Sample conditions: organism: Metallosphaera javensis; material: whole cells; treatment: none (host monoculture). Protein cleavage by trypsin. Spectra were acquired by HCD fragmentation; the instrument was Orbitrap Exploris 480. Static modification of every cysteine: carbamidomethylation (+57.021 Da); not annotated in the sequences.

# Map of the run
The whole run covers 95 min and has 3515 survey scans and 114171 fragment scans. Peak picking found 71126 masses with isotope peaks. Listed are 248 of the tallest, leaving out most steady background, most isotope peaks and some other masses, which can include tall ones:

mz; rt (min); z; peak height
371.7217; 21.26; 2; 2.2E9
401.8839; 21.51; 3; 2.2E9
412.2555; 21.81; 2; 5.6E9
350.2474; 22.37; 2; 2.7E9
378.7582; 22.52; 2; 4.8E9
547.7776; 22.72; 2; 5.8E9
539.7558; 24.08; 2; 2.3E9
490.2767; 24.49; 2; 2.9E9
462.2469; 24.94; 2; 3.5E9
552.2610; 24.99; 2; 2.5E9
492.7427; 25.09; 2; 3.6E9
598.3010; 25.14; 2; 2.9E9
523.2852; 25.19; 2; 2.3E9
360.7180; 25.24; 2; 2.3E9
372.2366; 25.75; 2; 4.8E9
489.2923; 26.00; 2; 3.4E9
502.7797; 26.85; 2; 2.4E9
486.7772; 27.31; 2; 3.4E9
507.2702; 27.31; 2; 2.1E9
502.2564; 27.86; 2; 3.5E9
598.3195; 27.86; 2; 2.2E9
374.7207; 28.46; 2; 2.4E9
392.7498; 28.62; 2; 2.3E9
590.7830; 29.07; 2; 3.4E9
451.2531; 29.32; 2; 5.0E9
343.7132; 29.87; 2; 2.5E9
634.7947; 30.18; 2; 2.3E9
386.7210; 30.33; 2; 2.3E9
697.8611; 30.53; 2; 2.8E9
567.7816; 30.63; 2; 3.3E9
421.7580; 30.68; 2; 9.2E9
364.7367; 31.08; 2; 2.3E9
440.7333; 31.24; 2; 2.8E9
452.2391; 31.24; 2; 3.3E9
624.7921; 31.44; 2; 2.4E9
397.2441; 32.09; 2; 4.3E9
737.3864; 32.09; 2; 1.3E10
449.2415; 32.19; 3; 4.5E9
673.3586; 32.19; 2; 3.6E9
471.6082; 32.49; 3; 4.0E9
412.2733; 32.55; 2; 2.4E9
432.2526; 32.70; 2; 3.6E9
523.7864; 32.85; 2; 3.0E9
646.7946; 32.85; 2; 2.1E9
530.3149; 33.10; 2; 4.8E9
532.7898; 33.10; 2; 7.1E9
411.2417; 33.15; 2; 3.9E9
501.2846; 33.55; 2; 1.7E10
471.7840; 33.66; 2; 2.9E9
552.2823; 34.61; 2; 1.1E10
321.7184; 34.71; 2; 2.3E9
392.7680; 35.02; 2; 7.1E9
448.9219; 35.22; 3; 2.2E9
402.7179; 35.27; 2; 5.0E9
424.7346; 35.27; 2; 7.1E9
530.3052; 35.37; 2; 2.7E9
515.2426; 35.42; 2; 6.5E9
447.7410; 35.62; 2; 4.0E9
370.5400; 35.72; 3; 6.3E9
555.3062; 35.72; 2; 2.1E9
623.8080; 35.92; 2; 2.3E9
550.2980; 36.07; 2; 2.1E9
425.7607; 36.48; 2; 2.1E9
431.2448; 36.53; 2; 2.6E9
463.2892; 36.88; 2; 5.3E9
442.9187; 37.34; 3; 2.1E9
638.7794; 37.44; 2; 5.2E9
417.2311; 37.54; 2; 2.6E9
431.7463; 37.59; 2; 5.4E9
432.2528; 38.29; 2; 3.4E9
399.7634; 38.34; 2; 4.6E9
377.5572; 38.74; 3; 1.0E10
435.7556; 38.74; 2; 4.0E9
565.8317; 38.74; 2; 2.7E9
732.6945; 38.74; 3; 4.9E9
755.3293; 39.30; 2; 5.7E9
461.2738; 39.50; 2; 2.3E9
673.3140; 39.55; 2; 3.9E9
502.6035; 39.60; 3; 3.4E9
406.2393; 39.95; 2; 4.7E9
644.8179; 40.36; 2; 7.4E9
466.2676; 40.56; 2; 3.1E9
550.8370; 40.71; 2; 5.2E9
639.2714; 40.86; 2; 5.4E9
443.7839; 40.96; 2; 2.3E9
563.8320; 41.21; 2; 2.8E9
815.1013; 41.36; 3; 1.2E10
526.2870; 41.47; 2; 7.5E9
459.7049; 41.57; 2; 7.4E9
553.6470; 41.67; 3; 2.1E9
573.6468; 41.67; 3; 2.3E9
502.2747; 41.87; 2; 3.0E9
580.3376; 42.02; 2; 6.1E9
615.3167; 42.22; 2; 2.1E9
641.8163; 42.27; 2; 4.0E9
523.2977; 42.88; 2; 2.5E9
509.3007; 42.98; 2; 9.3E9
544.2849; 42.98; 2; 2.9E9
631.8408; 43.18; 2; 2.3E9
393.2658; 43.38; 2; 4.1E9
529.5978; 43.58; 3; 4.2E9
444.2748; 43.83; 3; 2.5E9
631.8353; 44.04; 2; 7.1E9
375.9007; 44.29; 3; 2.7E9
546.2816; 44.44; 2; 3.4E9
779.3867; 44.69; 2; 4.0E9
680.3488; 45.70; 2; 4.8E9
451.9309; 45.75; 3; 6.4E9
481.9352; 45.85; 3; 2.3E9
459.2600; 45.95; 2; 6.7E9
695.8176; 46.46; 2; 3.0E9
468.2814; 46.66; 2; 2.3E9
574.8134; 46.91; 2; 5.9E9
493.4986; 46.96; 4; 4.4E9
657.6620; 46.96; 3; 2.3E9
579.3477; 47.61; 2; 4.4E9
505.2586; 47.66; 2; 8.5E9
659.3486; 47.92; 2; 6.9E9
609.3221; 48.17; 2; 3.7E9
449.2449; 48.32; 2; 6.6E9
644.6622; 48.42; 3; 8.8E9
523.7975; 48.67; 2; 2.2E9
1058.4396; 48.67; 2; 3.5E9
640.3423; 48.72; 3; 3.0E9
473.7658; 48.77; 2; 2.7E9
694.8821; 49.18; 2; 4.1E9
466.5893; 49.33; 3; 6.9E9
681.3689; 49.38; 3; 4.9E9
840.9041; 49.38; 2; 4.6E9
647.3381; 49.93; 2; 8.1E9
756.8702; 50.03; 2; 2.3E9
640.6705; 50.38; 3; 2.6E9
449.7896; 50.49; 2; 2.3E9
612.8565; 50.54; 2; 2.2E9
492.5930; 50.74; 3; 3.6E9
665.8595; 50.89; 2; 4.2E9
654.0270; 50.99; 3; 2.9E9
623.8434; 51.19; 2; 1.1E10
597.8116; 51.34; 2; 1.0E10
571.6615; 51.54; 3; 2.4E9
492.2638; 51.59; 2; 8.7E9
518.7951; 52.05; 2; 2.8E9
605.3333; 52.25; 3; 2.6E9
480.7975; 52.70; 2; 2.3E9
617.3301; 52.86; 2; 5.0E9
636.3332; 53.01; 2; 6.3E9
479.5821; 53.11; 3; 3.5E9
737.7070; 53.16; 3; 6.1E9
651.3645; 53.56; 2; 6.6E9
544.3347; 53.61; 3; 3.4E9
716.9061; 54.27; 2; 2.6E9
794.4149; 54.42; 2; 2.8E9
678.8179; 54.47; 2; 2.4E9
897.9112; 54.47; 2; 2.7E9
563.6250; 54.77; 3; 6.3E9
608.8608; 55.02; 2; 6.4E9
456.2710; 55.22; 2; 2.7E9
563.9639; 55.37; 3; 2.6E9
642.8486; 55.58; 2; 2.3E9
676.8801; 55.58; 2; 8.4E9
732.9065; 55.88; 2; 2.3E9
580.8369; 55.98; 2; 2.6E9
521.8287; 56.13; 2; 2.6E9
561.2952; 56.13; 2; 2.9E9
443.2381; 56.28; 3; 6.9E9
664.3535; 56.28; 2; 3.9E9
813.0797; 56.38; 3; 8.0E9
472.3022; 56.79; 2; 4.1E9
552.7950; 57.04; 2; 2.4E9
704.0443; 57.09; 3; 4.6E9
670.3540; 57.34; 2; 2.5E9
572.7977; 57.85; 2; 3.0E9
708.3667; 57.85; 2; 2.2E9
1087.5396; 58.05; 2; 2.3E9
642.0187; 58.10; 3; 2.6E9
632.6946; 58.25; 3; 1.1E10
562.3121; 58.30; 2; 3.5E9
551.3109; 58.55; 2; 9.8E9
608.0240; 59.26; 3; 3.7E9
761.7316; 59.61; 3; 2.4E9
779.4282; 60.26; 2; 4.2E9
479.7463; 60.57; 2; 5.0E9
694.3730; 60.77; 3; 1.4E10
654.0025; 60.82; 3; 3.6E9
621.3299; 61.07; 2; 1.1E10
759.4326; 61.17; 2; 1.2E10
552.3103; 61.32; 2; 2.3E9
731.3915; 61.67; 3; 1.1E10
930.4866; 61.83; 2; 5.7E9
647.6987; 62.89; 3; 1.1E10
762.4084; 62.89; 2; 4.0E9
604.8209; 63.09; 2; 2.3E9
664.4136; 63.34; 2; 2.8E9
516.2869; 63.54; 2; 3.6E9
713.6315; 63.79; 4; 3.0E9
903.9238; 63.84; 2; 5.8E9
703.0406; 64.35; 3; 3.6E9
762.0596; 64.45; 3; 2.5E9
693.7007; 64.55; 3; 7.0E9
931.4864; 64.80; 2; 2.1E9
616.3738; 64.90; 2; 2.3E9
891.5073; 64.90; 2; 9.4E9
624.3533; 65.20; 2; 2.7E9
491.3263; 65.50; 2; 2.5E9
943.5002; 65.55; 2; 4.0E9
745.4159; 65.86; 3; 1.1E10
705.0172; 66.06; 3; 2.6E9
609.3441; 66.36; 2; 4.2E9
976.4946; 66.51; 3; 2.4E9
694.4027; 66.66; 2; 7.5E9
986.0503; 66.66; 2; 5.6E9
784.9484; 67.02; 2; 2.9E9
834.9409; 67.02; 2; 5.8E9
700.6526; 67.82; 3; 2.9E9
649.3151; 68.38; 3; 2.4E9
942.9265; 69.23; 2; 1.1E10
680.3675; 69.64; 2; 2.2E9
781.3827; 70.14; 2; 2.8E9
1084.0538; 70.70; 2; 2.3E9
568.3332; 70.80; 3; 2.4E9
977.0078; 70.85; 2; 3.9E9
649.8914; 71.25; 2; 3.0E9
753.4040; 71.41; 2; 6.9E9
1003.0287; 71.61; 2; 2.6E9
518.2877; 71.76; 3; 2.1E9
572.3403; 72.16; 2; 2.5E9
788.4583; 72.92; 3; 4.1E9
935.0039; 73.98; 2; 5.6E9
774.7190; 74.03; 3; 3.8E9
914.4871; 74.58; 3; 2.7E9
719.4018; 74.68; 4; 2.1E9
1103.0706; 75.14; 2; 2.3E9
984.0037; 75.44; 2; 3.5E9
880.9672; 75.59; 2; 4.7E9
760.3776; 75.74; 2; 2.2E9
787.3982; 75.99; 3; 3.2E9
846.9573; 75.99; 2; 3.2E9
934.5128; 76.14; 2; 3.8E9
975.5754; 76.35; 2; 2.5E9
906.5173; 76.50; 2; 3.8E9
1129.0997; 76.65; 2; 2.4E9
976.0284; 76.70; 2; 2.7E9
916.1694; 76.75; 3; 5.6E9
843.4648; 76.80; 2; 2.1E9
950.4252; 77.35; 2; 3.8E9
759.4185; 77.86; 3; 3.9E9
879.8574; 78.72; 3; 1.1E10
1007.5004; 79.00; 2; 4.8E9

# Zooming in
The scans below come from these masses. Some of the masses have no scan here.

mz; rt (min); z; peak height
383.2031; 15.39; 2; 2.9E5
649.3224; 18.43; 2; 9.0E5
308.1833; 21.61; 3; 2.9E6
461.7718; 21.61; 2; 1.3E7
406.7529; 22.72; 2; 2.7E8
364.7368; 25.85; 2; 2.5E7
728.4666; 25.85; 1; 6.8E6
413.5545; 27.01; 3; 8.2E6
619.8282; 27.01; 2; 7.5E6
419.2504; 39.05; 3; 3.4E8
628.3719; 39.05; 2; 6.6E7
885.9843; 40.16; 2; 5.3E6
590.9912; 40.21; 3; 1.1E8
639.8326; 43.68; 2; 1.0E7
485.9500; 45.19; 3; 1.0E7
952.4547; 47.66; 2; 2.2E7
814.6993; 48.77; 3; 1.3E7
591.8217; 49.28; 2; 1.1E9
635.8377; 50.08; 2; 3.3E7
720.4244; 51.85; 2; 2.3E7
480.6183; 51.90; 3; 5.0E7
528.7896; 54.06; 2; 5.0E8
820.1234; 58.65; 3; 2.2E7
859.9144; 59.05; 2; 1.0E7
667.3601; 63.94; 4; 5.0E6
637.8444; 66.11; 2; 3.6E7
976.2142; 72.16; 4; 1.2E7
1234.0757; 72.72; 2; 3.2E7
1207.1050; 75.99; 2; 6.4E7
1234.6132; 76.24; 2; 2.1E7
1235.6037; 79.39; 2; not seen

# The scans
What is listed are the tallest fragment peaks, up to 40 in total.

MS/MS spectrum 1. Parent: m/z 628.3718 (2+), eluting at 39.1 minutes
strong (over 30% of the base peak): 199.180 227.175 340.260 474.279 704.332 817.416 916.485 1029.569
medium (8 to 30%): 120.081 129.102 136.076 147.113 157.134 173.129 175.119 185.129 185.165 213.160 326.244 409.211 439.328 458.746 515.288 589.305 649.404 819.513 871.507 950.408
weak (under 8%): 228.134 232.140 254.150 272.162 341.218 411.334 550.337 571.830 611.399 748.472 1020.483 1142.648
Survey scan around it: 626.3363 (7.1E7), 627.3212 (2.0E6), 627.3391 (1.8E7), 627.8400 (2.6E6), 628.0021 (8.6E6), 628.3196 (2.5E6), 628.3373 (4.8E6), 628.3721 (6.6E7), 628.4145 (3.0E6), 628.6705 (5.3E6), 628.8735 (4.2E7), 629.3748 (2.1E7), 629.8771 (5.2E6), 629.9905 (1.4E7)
Peak labels: 175.119 [y1], 474.279 [y4], 589.305 [y5], 704.332 [y6], 817.416 [y7], 409.211 [y7^2], 916.485 [y8], 458.746 [y8^2], 1029.569 [y9], 515.288 [y9^2], 1142.648 [y10], 571.830 [y10^2], 227.175 [b2], 340.260 [b3], 439.328 [b4], 199.180 [a2], 411.334 [a4], 185.165 [int(LV-CO)], 213.160 [int(LV)], 326.244 [int(LLV)]
Hits:
* LLLVIDDGKNR [0.99]

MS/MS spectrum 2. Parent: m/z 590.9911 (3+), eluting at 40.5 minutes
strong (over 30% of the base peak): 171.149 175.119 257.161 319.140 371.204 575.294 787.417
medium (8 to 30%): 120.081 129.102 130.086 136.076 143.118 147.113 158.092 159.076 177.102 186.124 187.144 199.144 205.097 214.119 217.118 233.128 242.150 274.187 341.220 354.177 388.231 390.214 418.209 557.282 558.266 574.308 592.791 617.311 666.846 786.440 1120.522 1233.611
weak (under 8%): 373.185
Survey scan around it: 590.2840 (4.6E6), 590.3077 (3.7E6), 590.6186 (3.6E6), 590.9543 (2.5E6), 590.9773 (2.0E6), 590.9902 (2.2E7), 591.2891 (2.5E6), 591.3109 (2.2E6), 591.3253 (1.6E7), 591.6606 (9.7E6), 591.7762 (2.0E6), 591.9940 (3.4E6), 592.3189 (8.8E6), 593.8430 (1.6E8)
Peak labels: 147.113 [y1], 199.144 [b2], 129.102 [y1-H2O], 130.086 [y1-NH3], 171.149 [a2]
Hits:
* VVGALVIVDREEGASEK [0.60]

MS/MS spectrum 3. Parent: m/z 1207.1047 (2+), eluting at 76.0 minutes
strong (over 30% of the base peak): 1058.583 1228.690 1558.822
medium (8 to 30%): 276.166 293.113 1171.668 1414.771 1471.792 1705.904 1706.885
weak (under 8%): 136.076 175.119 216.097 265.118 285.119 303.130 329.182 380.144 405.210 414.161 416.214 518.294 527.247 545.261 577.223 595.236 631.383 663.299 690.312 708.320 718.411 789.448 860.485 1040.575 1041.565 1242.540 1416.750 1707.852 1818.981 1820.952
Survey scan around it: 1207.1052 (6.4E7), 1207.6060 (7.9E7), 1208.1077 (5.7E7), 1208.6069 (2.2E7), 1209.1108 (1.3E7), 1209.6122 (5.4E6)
Peak labels: 175.119 [y1], 276.166 [y2], 518.294 [y4], 631.383 [y5], 718.411 [y6], 789.448 [y7], 860.485 [y8], 1058.583 [y10], 1171.668 [y11], 1228.690 [y12], 1414.771 [y13], 1471.792 [y14], 1558.822 [y15], 1705.904 [y16], 1818.981 [y17], 293.113 [b2], 380.144 [b3], 595.236 [b5], 708.320 [b6], 1242.540 [b11], 1040.575 [y10-H2O], 1041.565 [y10-NH3], 577.223 [b5-H2O], 690.312 [b6-H2O], 265.118 [a2], 216.097 [int(SQ)], 285.119 [int(SSQ-H2O)], 303.130 [int(SSQ)], 329.182 [int(SQL)], 416.214 [int(SSQL)], 136.076 [immonium Y]
Hits:
* YESSQLFSGWGIPTAASIVE(me)TR [0.45]

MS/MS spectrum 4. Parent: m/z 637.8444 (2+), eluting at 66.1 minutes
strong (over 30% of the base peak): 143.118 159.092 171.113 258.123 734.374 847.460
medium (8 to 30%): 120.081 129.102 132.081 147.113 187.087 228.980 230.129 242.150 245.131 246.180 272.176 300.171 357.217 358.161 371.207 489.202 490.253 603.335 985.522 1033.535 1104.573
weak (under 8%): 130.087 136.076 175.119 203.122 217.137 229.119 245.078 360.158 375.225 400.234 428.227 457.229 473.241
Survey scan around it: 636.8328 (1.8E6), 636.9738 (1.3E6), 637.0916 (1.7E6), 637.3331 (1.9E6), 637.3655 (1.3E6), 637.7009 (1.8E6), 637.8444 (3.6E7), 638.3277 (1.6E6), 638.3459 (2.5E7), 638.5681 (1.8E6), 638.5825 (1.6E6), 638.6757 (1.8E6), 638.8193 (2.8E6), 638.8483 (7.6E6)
Peak labels: 147.113 [y1], 246.180 [y2], 375.225 [y3], 490.253 [y4], 603.335 [y5], 734.374 [y6], 847.460 [y7], 1033.535 [y8], 1104.573 [y9], 171.113 [b2], 242.150 [b3], 428.227 [b4], 129.102 [y1-H2O], 130.087 [y1-NH3], 357.217 [y3-H2O], 143.118 [a2], 400.234 [a4], 217.137 [int(LM-CO)], 229.119 [int(LD)], 230.129 [int(AW-CO)], 245.078 [int(DE)], 245.131 [int(LM)], 258.123 [int(AW)], 272.176 [int(WL-CO)], 300.171 [int(WL)], 358.161 [int(LDE)], 360.158 [int(MLD)], 371.207 [int(AWL)], 457.229 [int(LDEV)], 473.241 [int(LMLD)], 489.202 [int(MLDE)], 159.092 [immonium W]
Hits:
* AVAWLMLDEVK [0.99]

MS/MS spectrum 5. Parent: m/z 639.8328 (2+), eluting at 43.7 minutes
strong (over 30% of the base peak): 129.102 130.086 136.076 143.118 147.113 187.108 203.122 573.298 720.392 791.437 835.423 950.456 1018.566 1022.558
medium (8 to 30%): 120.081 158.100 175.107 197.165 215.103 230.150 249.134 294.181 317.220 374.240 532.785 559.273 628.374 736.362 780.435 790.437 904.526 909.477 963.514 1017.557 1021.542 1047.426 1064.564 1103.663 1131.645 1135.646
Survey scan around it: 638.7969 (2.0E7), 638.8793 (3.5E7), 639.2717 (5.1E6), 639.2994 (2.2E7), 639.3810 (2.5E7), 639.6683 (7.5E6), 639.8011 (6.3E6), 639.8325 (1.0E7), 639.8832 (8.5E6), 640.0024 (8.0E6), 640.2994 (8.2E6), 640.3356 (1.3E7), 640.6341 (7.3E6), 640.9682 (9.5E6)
Peak labels: 147.113 [y1], 294.181 [y2], 720.392 [y6], 835.423 [y7], 963.514 [y8], 1064.564 [y9], 532.785 [y9^2], 215.103 [b2], 559.273 [b5], 129.102 [y1-H2O], 130.086 [y1-NH3], 187.108 [a2], 120.081 [immonium F]
Hits:
* DVTKDPTEVFK [0.99]

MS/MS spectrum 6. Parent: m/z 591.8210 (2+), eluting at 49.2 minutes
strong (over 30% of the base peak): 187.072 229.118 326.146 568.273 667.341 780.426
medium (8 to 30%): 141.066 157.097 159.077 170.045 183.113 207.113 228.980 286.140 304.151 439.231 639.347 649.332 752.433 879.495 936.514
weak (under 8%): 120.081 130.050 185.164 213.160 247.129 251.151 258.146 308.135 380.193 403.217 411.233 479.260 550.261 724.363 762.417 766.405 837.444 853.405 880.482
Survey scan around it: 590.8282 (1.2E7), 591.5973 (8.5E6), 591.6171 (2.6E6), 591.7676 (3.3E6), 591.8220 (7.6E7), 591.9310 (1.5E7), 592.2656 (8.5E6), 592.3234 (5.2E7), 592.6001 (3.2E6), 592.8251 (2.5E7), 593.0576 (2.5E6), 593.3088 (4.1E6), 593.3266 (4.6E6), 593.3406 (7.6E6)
Peak labels: 247.129 [y2], 304.151 [y3], 403.217 [y4], 326.146 [b3], 439.231 [b4], 568.273 [b5], 667.341 [b6], 780.426 [b7], 879.495 [b8], 936.514 [b9], 229.118 [y2-H2O], 286.140 [y3-H2O], 308.135 [b3-H2O], 550.261 [b5-H2O], 649.332 [b6-H2O], 762.417 [b7-H2O], 411.233 [a4], 639.347 [a6], 752.433 [a7], 157.097 [int(VG)], 159.077 [int(GE-CO)], 185.164 [int(VI-CO)], 187.072 [int(GE)], 213.160 [int(VI)], 251.151 [int(HI)], 380.193 [int(HIE)], 479.260 [int(HIEV)]
Hits:
* TSHIEVIVGEV [0.99]

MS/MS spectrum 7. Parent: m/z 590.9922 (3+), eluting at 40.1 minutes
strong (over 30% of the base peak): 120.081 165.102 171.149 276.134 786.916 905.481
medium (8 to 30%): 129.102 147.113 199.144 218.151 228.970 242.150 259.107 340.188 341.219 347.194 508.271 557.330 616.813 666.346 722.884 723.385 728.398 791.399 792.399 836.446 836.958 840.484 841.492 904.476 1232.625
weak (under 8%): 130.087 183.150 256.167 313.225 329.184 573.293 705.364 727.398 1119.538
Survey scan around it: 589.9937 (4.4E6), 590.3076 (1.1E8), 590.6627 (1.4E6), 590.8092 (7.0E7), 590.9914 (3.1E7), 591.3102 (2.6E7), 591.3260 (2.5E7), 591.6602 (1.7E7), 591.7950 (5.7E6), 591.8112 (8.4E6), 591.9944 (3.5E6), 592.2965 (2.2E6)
Peak labels: 147.113 [y1], 1119.538 [y10], 1232.625 [y11], 616.813 [y11^2], 666.346 [y12^2], 722.884 [y13^2], 786.916 [y15^2], 836.446 [y16^2], 199.144 [b2], 256.167 [b3], 129.102 [y1-H2O], 130.087 [y1-NH3], 171.149 [a2], 242.150 [int(GAL)], 341.219 [int(VGAL)], 723.385 [y13^2 iso1]
Hits:
* VVGALVIVDREEGASEK [0.99]

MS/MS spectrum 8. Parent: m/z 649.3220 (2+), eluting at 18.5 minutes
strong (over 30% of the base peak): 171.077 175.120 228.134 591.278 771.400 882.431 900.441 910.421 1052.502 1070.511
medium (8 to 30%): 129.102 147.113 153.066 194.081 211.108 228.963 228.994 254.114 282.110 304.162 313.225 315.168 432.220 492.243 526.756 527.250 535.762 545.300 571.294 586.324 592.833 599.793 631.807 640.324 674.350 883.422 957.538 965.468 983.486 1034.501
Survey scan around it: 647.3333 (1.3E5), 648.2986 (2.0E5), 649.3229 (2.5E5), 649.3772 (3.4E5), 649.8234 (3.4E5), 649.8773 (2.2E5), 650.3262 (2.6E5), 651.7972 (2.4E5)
Peak labels: none
Hits: not identified

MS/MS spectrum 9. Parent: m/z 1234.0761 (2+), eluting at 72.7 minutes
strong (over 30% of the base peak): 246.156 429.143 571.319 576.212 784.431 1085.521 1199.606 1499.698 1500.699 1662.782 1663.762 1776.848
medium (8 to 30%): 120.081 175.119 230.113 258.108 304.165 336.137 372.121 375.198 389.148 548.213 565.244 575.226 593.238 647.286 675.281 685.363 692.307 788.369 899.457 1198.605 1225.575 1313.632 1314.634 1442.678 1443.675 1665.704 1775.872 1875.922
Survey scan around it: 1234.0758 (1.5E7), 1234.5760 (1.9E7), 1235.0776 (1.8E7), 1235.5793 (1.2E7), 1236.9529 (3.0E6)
Peak labels: 175.119 [y1], 246.156 [y2], 375.198 [y3], 571.319 [y5], 685.363 [y6], 784.431 [y7], 899.457 [y8], 1085.521 [y10], 1198.605 [y11], 1313.632 [y12], 1442.678 [y13], 1499.698 [y14], 258.108 [b2], 389.148 [b3], 593.238 [b5], 692.307 [b6], 372.121 [b3-NH3], 429.143 [b4-NH3], 575.226 [b5-H2O], 576.212 [b5-NH3], 675.281 [b6-NH3], 788.369 [b7-NH3], 1665.704 [b15-H2O], 230.113 [a2], 565.244 [a5], 304.165 [int(GFV)], 336.137 [int(MGF)], 120.081 [immonium F], 1199.606 [y11 iso1], 1314.634 [y12 iso1], 1443.675 [y13 iso1], 1500.699 [y14 iso1]
Hits:
* QEMGFVLYGEDIGEDVNPVEAR [0.99]

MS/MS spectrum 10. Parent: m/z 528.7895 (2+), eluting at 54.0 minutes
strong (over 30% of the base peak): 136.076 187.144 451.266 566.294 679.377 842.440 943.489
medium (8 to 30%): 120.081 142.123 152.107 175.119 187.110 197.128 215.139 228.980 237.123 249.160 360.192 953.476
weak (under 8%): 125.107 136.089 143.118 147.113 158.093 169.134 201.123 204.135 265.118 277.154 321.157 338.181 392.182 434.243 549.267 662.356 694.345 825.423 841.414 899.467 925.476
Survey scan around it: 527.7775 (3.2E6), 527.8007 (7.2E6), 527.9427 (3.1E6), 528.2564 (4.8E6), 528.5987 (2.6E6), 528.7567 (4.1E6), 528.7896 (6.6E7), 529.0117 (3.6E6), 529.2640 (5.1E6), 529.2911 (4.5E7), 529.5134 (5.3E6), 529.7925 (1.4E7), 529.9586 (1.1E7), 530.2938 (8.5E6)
Peak labels: 175.119 [y1], 338.181 [y2], 451.266 [y3], 566.294 [y4], 679.377 [y5], 842.440 [y6], 943.489 [y7], 215.139 [b2], 158.093 [y1-NH3], 321.157 [y2-NH3], 434.243 [y3-NH3], 549.267 [y4-NH3], 662.356 [y5-NH3], 925.476 [y7-H2O], 197.128 [b2-H2O], 360.192 [b3-H2O], 187.144 [a2], 237.123 [int(TY-CO)], 249.160 [int(YL-CO)], 265.118 [int(TY)], 277.154 [int(YL)], 392.182 [int(YLD)], 136.076 [immonium Y]
Hits:
* LTYLDLYR [0.99]

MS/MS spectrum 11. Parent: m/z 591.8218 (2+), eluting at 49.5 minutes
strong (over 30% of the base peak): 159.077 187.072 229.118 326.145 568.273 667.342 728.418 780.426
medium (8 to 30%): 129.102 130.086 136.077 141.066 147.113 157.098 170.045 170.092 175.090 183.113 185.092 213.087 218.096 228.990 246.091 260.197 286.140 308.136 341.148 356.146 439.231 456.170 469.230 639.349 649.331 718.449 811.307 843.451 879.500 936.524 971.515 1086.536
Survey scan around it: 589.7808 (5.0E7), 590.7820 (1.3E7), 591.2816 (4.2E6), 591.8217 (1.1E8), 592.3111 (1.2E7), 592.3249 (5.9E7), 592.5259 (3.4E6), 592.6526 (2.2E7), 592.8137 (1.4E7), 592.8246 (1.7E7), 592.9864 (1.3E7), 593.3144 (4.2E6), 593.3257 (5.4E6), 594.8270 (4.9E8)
Same precursor as scan 6 and at about the same time. Recurring here: scan 6's b3, b4, b5, b6, b7, b8 and b9.
Peak labels: 326.145 [b3], 439.231 [b4], 568.273 [b5], 667.342 [b6], 780.426 [b7], 879.500 [b8], 936.524 [b9], 229.118 [y2-H2O], 286.140 [y3-H2O], 308.136 [b3-H2O], 649.331 [b6-H2O], 639.349 [a6], 129.102 [int(VG-CO)], 157.098 [int(VG)], 159.077 [int(GE-CO)], 187.072 [int(GE)]
Hits:
* TSHIEVIVGEV [0.99]

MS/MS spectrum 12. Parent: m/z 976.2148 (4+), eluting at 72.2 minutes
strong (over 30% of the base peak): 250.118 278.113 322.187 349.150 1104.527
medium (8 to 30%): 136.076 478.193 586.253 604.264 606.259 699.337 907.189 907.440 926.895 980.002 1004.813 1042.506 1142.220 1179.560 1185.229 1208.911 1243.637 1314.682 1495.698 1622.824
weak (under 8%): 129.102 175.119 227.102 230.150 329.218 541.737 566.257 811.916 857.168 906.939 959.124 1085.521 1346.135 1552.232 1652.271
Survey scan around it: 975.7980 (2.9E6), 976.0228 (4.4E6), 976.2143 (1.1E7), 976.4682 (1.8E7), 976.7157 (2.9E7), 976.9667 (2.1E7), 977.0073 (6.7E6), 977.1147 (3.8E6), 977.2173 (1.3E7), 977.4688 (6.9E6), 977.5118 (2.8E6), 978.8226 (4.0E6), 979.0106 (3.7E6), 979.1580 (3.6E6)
Peak labels: 175.119 [y1], 322.187 [y2], 566.257 [y4], 541.737 [y8^2], 606.259 [y9^2], 926.895 [y14^2], 959.124 [y23^3], 1004.813 [y24^3], 1042.506 [y25^3], 1085.521 [y26^3], 1104.527 [y27^3], 1142.220 [y28^3], 1185.229 [y29^3], 1208.911 [y30^3], 906.939 [y30^4], 278.113 [b2], 349.150 [b3], 478.193 [b4], 250.118 [a2], 136.076 [immonium Y], 907.189 [y30^4 iso1], 907.440 [y30^4 iso2]
Hits:
* NYAEIGELHDILLLSRPDYTVYDEMRNDEDFR [0.90]

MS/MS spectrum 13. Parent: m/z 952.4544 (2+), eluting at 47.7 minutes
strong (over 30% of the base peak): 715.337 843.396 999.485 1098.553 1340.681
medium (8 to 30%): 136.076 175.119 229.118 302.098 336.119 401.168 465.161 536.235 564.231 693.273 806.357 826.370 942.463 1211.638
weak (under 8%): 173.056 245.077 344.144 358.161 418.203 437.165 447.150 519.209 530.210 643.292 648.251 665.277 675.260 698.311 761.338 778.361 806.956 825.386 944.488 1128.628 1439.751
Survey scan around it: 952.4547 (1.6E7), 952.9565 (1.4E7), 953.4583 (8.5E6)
Peak labels: 175.119 [y1], 1098.553 [y10], 1211.638 [y11], 1340.681 [y12], 1439.751 [y13], 336.119 [b3], 465.161 [b4], 564.231 [b5], 693.273 [b6], 806.357 [b7], 447.150 [b4-H2O], 675.260 [b6-H2O], 437.165 [a4], 536.235 [a5], 665.277 [a6], 778.361 [a7], 173.056 [int(GD)], 229.118 [int(EV)], 245.077 [int(DE)], 302.098 [int(GDE)], 344.144 [int(DEV)], 358.161 [int(EVE)], 401.168 [int(GDEV)], 136.076 [immonium Y]
Hits:
* YGDEVEIIGVQPAENDR [0.90]

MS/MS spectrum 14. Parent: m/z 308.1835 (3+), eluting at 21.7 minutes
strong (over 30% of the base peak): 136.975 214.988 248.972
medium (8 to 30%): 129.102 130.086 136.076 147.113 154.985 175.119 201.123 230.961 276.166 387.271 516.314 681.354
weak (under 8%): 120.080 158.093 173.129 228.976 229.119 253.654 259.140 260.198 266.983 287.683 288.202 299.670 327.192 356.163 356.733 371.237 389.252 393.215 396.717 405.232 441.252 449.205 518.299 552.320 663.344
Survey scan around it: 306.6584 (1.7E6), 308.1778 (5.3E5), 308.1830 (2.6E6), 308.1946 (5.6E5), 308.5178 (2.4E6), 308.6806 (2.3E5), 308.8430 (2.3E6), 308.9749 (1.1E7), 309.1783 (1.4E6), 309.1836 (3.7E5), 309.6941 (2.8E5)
Peak labels: 175.119 [y1], 276.166 [y2], 389.252 [y3], 552.320 [y4], 681.354 [y5], 405.232 [y6^2], 158.093 [y1-NH3], 259.140 [y2-NH3], 371.237 [y3-H2O], 663.344 [y5-H2O], 396.717 [y6-NH3^2], 136.076 [immonium Y]
Hits:
* IKEYLTR [0.99]

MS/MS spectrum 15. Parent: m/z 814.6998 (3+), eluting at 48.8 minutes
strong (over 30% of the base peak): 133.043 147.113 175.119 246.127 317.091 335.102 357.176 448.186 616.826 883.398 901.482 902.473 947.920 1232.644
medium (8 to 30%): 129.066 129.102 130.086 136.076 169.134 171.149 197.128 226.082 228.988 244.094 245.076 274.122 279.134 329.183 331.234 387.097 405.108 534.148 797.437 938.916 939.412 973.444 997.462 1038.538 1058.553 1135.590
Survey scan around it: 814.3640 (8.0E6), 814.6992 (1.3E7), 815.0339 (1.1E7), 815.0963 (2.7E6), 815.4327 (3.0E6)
Peak labels: 147.113 [y1], 331.234 [y3], 901.482 [y8], 1038.538 [y9], 1135.590 [y10], 1232.644 [y11], 616.826 [y11^2], 883.398 [y15^2], 947.920 [y16^2], 997.462 [y17^2], 335.102 [b3], 448.186 [b4], 129.102 [y1-H2O], 130.086 [y1-NH3], 938.916 [y16-H2O^2], 939.412 [y16-NH3^2], 317.091 [b3-H2O], 245.076 [int(DE)], 246.127 [int(CL-CO)], 274.122 [int(CL)], 387.097 [int(ECD-H2O)], 405.108 [int(ECD)], 534.148 [int(ECDE)], 133.043 [immonium C(cam)]
Hits:
* SSCLVECDEEPPHPMNIDAIK as its M+1 isotope [0.99]

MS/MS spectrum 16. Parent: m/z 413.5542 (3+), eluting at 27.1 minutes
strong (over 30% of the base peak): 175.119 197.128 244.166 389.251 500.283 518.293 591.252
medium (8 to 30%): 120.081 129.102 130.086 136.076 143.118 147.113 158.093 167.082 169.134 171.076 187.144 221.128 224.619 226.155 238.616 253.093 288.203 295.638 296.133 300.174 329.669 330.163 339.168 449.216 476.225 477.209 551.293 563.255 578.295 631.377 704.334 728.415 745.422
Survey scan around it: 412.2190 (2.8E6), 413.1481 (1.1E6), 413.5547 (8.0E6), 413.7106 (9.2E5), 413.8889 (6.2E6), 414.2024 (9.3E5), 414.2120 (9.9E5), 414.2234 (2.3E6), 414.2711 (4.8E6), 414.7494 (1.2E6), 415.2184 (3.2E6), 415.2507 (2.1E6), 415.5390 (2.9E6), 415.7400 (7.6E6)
Peak labels: 175.119 [y1], 288.203 [y2], 389.251 [y3], 518.293 [y4], 631.377 [y5], 745.422 [y6], 158.093 [y1-NH3], 500.283 [y4-H2O], 339.168 [b3-H2O], 477.209 [b4-NH3], 238.616 [b4-H2O^2], 591.252 [b5-NH3], 295.638 [b5-H2O^2], 296.133 [b5-NH3^2], 704.334 [b6-NH3], 253.093 [int(DH)]
Hits:
* QLDHNIETLR [0.99]

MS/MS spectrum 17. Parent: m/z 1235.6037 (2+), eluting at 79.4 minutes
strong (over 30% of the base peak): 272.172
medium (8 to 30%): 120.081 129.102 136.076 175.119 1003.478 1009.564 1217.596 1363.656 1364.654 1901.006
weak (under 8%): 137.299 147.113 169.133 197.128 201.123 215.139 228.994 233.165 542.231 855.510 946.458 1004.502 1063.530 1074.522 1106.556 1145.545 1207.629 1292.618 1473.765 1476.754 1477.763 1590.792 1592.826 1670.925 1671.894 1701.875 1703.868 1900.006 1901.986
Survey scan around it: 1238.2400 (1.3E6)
Peak labels: 175.119 [y1], 946.458 [y9], 1003.478 [y10], 1074.522 [y11], 1145.545 [y12], 1292.618 [y13], 1363.656 [y14], 1476.754 [y15], 1590.792 [y16], 1703.868 [y17], 1900.006 [y19], 1106.556 [b10], 120.081 [immonium F], 136.076 [immonium Y], 1364.654 [y14 iso1], 1477.763 [y15 iso1], 1901.006 [y19 iso1]
Hits:
* N(deam)AYGYPVLNIAFAAGPAAASGMWR as its M+1 isotope [0.90]

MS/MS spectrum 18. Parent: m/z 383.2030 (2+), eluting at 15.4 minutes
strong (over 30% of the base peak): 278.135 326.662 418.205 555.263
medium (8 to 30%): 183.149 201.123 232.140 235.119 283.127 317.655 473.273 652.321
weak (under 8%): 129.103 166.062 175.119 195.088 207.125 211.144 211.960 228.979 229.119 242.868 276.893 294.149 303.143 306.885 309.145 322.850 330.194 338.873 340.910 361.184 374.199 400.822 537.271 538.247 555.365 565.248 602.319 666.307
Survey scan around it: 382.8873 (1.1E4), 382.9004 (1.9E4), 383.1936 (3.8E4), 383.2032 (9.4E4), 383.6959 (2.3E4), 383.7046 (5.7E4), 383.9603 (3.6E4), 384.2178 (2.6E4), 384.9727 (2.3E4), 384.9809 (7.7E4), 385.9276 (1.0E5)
Peak labels: 175.119 [y1], 232.140 [y2], 361.184 [y3], 418.205 [y4], 555.263 [y5], 278.135 [y5^2], 652.321 [y6], 326.662 [y6^2], 211.144 [b2], 317.655 [y6-H2O^2], 330.194 [b3-H2O], 183.149 [a2], 374.199 [p-H2O^2], 195.088 [int(HG)], 207.125 [int(PH-CO)], 235.119 [int(PH)]
Hits:
* LPHGEGR [0.99]

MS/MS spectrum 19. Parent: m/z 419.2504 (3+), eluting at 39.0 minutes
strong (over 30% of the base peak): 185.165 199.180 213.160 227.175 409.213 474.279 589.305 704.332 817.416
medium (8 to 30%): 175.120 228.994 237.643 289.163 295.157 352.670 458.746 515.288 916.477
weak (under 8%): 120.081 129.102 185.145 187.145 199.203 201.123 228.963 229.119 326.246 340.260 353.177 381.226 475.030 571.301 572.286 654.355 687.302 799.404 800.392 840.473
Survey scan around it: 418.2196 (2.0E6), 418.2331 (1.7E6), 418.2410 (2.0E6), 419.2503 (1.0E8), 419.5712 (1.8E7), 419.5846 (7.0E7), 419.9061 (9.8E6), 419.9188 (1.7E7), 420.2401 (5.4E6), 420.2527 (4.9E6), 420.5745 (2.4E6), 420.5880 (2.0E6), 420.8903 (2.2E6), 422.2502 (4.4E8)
The same neutral mass as scan 1, at another charge and at about the same time. The peaks in common include scan 1's y4, y5, y6, y7, y7^2, y8, y8^2 and y9^2.
Peak labels: 175.120 [y1], 289.163 [y2], 474.279 [y4], 237.643 [y4^2], 589.305 [y5], 295.157 [y5^2], 704.332 [y6], 352.670 [y6^2], 817.416 [y7], 409.213 [y7^2], 916.477 [y8], 458.746 [y8^2], 515.288 [y9^2], 227.175 [b2], 340.260 [b3], 571.301 [y5-H2O], 687.302 [y6-NH3], 799.404 [y7-H2O], 800.392 [y7-NH3], 199.180 [a2], 185.165 [int(LV-CO)], 201.123 [int(ID-CO)], 213.160 [int(LV)], 229.119 [int(ID)], 326.246 [int(LLV)]
Hits:
* LLLVIDDGKNR [0.99]

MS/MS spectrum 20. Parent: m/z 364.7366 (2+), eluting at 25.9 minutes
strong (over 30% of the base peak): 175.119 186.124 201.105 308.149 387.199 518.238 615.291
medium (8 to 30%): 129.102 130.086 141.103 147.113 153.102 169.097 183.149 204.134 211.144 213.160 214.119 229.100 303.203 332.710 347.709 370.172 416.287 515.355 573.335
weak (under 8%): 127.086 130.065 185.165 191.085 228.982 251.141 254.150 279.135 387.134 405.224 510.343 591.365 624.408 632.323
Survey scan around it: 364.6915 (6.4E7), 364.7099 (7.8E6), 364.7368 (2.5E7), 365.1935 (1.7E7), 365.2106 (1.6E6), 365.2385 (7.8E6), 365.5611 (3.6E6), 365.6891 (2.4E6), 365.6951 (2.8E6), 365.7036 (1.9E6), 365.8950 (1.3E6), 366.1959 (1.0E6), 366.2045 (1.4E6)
Peak labels: 147.113 [y1], 204.134 [y2], 303.203 [y3], 416.287 [y4], 515.355 [y5], 214.119 [b2], 129.102 [y1-H2O], 130.086 [y1-NH3], 186.124 [a2]
Hits:
* NVVLVGK [0.99]

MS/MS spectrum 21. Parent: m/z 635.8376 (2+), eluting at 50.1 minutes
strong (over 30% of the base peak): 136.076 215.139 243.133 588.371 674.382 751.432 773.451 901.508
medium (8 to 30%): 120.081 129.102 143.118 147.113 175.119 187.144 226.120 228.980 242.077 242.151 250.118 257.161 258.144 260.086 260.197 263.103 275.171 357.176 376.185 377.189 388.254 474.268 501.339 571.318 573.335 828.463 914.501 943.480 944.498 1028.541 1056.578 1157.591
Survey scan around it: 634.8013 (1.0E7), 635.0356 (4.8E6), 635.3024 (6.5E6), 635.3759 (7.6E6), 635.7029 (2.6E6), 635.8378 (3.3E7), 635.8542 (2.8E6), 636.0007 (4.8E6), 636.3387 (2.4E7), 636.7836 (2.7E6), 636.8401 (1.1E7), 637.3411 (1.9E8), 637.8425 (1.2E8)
Peak labels: 147.113 [y1], 275.171 [y2], 388.254 [y3], 501.339 [y4], 588.371 [y5], 751.432 [y6], 914.501 [y7], 1028.541 [y8], 1157.591 [y9], 243.133 [b2], 357.176 [b3], 129.102 [y1-H2O], 257.161 [y2-H2O], 258.144 [y2-NH3], 215.139 [a2], 242.151 [int(LQ)], 136.076 [immonium Y]
Hits:
* LENYYSLLQK [0.99]

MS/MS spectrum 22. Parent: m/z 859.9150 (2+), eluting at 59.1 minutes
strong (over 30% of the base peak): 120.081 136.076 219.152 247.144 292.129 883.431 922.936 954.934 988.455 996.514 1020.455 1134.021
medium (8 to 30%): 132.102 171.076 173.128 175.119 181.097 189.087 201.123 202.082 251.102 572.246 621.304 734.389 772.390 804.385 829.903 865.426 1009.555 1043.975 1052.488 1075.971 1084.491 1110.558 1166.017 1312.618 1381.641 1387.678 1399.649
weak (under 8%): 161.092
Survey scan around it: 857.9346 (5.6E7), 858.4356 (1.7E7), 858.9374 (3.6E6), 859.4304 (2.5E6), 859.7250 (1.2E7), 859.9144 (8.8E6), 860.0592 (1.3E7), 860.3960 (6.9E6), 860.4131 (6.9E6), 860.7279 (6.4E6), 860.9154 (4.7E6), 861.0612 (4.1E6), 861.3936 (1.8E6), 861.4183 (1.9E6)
Peak labels: 132.102 [y1], 572.246 [b5], 883.431 [b8], 996.514 [b9], 1110.558 [b10], 1312.618 [b12], 1399.649 [b13], 201.123 [y2-H2O], 865.426 [b8-H2O], 1381.641 [b13-H2O], 251.102 [a2], 136.076 [immonium Y]
Hits:
* DYGVHPTLINSDSTSL [0.90]

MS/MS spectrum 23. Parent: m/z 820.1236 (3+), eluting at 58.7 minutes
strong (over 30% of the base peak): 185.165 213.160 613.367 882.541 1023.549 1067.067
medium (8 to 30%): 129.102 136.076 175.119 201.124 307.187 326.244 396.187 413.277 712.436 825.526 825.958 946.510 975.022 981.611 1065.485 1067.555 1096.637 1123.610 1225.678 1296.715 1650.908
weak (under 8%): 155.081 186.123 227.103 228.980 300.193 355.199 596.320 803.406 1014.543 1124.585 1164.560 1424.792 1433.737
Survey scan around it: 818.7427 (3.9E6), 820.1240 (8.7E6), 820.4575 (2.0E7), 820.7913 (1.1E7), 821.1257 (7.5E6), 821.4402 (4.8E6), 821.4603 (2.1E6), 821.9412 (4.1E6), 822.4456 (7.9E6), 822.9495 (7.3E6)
Peak labels: 175.119 [y1], 613.367 [y5], 307.187 [y5^2], 712.436 [y6], 825.526 [y7], 882.541 [y8], 981.611 [y9], 1096.637 [y10], 1225.678 [y11], 1296.715 [y12], 1650.908 [y15], 825.958 [y15^2], 946.510 [y18^2], 975.022 [y19^2], 1023.549 [y20^2], 1067.067 [y21^2], 1123.610 [y22^2], 213.160 [b2], 326.244 [b3], 413.277 [b4], 1014.543 [y20-H2O^2], 185.165 [a2], 155.081 [int(PG)], 201.124 [int(IS)], 227.103 [int(PE)], 300.193 [int(VIS)], 355.199 [int(PEK)], 396.187 [int(PGPGS)]
Hits:
* IVISPGPGSPEKAEDVGIVPEVIR [0.99]

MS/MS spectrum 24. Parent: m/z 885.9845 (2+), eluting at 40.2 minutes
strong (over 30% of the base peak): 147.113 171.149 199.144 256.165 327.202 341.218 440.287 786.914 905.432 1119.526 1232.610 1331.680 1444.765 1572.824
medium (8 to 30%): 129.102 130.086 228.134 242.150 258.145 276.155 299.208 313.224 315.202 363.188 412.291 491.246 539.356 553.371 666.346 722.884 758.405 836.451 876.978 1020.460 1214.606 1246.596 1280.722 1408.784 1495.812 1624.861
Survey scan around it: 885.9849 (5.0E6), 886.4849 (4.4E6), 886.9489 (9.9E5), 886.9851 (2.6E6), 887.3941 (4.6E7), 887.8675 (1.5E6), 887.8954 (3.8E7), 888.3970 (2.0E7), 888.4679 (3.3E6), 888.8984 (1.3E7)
Same neutral mass as scan 7, in a different charge state and at about the same time. Shared peaks include that scan's b3, y1, y10, y11, y12^2, y13^2, y15^2 and y16^2.
Peak labels: 147.113 [y1], 276.155 [y2], 363.188 [y3], 491.246 [y5], 905.432 [y8], 1020.460 [y9], 1119.526 [y10], 1232.610 [y11], 1331.680 [y12], 666.346 [y12^2], 1444.765 [y13], 722.884 [y13^2], 758.405 [y14^2], 1572.824 [y15], 786.914 [y15^2], 836.451 [y16^2], 199.144 [b2], 256.165 [b3], 327.202 [b4], 440.287 [b5], 539.356 [b6], 1280.722 [b12], 1408.784 [b14], 1495.812 [b15], 1624.861 [b16], 129.102 [y1-H2O], 130.086 [y1-NH3], 258.145 [y2-H2O], 1214.606 [y11-H2O], 171.149 [a2], 299.208 [a4], 412.291 [a5], 876.978 [p-H2O^2], 228.134 [int(VGA)], 242.150 [int(GAL)], 341.218 [int(VGAL)]
Hits:
* VVGALVIVDREEGASEK [0.99]

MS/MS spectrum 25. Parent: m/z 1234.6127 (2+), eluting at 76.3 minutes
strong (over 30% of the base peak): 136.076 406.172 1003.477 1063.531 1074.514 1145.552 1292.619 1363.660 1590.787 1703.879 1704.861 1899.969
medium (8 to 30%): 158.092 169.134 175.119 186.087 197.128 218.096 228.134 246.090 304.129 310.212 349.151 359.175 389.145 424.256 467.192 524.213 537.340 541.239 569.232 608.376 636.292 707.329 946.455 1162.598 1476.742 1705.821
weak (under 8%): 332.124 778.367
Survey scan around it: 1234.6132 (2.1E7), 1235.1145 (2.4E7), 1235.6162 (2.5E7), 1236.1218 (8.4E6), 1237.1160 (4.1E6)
Peak labels: 175.119 [y1], 636.292 [y5], 707.329 [y6], 778.367 [y7], 946.455 [y9], 1003.477 [y10], 1074.514 [y11], 1145.552 [y12], 1292.619 [y13], 1363.660 [y14], 1476.742 [y15], 1590.787 [y16], 1703.879 [y17], 186.087 [b2], 349.151 [b3], 406.172 [b4], 569.232 [b5], 332.124 [b3-NH3], 389.145 [b4-NH3], 158.092 [a2], 541.239 [a5], 169.134 [int(PV-CO)], 197.128 [int(PV)], 228.134 [int(LN)], 310.212 [int(PVL)], 424.256 [int(PVLN)], 537.340 [int(PVLNI)], 608.376 [int(PVLNIA)], 136.076 [immonium Y]
Hits:
* NAYGYPVLNIAFAAGPAAASGMWR [0.99]

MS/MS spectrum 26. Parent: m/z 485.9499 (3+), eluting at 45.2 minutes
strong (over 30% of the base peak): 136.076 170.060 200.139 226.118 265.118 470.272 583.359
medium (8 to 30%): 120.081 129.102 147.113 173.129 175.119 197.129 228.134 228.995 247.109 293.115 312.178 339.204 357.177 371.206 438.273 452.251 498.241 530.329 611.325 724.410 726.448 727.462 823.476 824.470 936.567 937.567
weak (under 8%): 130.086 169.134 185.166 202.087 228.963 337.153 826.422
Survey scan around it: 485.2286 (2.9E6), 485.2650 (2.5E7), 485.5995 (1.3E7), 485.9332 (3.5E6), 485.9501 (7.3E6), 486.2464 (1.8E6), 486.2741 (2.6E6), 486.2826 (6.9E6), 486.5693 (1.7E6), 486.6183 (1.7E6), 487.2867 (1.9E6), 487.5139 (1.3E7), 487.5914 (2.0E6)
Peak labels: 147.113 [y1], 530.329 [y5], 726.448 [y7], 371.206 [b3], 470.272 [b4], 583.359 [b5], 129.102 [y1-H2O], 130.086 [y1-NH3], 120.081 [b2-NH3^2]
Hits:
* RVDVLM(ox)PVGNLVK [0.99]
Further peaks fit a co-eluting peptide: YEPQLVILGEHR (3+, m/z 485.26): 175.119 [y1], 293.115 [b2], 312.178 [y2], 498.241 [y4], 611.325 [y5], 724.410 [y6], 823.476 [y7], 936.567 [y8]

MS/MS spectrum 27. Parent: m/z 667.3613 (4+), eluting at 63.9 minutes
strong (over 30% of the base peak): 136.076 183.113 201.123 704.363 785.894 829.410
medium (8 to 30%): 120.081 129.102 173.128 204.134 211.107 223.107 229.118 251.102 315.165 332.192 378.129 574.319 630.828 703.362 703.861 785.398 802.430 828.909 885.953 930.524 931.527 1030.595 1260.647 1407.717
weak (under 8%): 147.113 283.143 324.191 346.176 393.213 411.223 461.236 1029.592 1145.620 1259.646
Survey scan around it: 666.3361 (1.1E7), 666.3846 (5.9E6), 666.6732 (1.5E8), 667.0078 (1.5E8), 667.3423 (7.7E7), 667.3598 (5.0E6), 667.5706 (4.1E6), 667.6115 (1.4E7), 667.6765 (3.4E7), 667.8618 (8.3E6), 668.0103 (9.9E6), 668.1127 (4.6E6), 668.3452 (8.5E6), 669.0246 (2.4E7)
Peak labels: none
Hits: none found

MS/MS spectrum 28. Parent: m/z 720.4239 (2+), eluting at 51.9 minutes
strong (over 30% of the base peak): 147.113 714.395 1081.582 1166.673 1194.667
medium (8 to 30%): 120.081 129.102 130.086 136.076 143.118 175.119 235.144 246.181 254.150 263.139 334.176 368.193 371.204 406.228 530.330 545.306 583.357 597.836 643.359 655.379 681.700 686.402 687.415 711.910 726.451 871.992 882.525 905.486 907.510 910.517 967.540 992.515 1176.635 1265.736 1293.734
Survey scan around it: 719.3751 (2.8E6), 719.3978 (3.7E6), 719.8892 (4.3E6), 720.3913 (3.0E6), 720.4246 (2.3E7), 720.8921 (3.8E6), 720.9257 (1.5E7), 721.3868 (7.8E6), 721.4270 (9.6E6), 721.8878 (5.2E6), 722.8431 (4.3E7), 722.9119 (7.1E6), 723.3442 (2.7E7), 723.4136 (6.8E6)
Relative to scan 26, this peptide measures about 15.99 Da lighter. Shared peaks include scan 26's b3, b5, y1, y5 and y7.
Peak labels: 147.113 [y1], 246.181 [y2], 530.330 [y5], 726.451 [y7], 371.204 [b3], 583.357 [b5], 714.395 [b6], 406.228 [b7^2], 910.517 [b8], 967.540 [b9], 1081.582 [b10], 1194.667 [b11], 597.836 [b11^2], 1293.734 [b12], 129.102 [y1-H2O], 130.086 [y1-NH3], 1265.736 [y12-H2O], 686.402 [a6], 882.525 [a8], 1166.673 [a11], 711.910 [p-NH3^2], 254.150 [int(PVG)], 368.193 [int(PVGN)]
Hits:
* RVDVLMPVGNLVK [0.99]
Further peaks fit a co-eluting peptide: VYALSSYVNPGIR (2+, m/z 719.89): 175.119 [y1], 263.139 [b2], 334.176 [b3], 905.486 [y8], 992.515 [y9], 1176.635 [y11]

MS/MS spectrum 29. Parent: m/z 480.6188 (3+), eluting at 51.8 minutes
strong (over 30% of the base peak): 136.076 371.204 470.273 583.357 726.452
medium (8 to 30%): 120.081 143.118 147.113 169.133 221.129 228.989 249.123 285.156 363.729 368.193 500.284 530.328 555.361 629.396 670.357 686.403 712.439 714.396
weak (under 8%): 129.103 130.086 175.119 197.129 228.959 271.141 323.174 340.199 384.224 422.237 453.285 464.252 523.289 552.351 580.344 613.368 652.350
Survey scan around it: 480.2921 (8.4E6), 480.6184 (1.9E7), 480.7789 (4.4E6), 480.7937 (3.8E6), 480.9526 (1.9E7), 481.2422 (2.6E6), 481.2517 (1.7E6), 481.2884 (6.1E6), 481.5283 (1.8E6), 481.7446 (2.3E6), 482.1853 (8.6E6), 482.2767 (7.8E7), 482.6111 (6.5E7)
The same neutral mass as scan 28, at another charge and at about the same time. Recurring here: that scan's b3, b5, b6, y1, y5 and y7.
Peak labels: 147.113 [y1], 530.328 [y5], 629.396 [y6], 726.452 [y7], 363.729 [y7^2], 371.204 [b3], 470.273 [b4], 583.357 [b5], 714.396 [b6], 129.103 [y1-H2O], 130.086 [y1-NH3], 120.081 [b2-NH3^2], 555.361 [a5], 686.403 [a6], 169.133 [int(PV-CO)], 197.129 [int(PV)], 271.141 [int(VGN)], 285.156 [int(GNL)], 368.193 [int(PVGN)], 384.224 [int(VGNL)], 580.344 [int(PVGNLV)]
Hits:
* RVDVLMPVGNLVK [0.99]

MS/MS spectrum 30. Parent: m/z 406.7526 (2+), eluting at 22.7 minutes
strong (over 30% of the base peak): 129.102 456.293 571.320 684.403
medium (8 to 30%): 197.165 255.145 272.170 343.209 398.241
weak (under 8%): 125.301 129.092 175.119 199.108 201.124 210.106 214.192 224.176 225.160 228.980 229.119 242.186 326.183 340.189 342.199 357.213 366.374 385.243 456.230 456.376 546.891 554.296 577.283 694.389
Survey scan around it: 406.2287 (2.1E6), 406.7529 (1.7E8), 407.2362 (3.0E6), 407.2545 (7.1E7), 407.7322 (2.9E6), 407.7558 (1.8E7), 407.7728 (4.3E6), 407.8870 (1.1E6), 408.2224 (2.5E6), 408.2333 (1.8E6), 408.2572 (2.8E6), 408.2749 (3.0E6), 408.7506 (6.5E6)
Peak labels: 175.119 [y1], 272.170 [y2], 343.209 [y3], 456.293 [y4], 571.320 [y5], 684.403 [y6], 242.186 [b2], 357.213 [b3], 255.145 [y2-NH3], 326.183 [y3-NH3], 554.296 [y5-NH3], 224.176 [b2-H2O], 225.160 [b2-NH3], 340.189 [b3-NH3], 214.192 [a2], 398.241 [p-NH3^2], 201.124 [int(LD-CO)], 229.119 [int(LD)]
Hits:
* KLDLAPR [0.99]

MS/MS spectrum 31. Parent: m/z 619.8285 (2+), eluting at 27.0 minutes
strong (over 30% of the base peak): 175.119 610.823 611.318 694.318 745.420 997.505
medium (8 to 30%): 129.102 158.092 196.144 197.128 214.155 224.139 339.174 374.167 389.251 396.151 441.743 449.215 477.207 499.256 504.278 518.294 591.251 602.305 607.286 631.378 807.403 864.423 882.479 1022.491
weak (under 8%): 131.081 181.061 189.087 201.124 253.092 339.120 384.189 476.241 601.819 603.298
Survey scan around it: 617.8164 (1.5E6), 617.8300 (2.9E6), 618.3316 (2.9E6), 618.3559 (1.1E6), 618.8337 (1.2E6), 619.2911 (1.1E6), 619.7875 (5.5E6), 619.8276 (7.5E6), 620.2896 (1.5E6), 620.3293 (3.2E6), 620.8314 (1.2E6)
Same neutral mass as scan 16, in a different charge state and at about the same time. Recurring here: scan 16's y1, y3, y4, y5 and y6.
Peak labels: 175.119 [y1], 389.251 [y3], 518.294 [y4], 631.378 [y5], 745.420 [y6], 882.479 [y7], 441.743 [y7^2], 997.505 [y8], 499.256 [y8^2], 158.092 [y1-NH3], 224.139 [b2-H2O], 477.207 [b4-NH3], 591.251 [b5-NH3], 214.155 [a2], 610.823 [p-H2O^2], 611.318 [p-NH3^2], 253.092 [int(DH)]
Hits:
* QLDHNIETLR [0.99]

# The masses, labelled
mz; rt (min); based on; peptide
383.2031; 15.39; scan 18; LPHGEGR
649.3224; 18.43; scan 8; no label
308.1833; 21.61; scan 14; IKEYLTR
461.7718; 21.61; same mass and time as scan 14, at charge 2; IKEYLTR
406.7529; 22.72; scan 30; KLDLAPR
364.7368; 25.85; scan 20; NVVLVGK
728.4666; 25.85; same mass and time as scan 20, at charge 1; NVVLVGK
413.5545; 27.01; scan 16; QLDHNIETLR
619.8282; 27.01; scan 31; QLDHNIETLR
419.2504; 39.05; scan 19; LLLVIDDGKNR
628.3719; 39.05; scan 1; LLLVIDDGKNR
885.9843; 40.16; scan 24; VVGALVIVDREEGASEK
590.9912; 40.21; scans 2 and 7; VVGALVIVDREEGASEK
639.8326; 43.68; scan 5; DVTKDPTEVFK
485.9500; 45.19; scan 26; RVDVLM(ox)PVGNLVK
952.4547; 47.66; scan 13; YGDEVEIIGVQPAENDR
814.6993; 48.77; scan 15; SSCLVECDEEPPHPMNIDAIK as its M+1 isotope
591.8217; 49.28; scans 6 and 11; TSHIEVIVGEV
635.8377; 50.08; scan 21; LENYYSLLQK
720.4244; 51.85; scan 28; RVDVLMPVGNLVK
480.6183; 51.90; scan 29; RVDVLMPVGNLVK
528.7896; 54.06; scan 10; LTYLDLYR
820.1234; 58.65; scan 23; IVISPGPGSPEKAEDVGIVPEVIR
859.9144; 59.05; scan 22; DYGVHPTLINSDSTSL
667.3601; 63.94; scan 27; no label
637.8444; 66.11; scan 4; AVAWLMLDEVK
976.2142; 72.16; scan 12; NYAEIGELHDILLLSRPDYTVYDEMRNDEDFR
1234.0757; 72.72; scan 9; QEMGFVLYGEDIGEDVNPVEAR
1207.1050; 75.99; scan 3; YESSQLFSGWGIPTAASIVE(me)TR (only a guess)
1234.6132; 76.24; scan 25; NAYGYPVLNIAFAAGPAAASGMWR
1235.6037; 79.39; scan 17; N(deam)AYGYPVLNIAFAAGPAAASGMWR as its M+1 isotope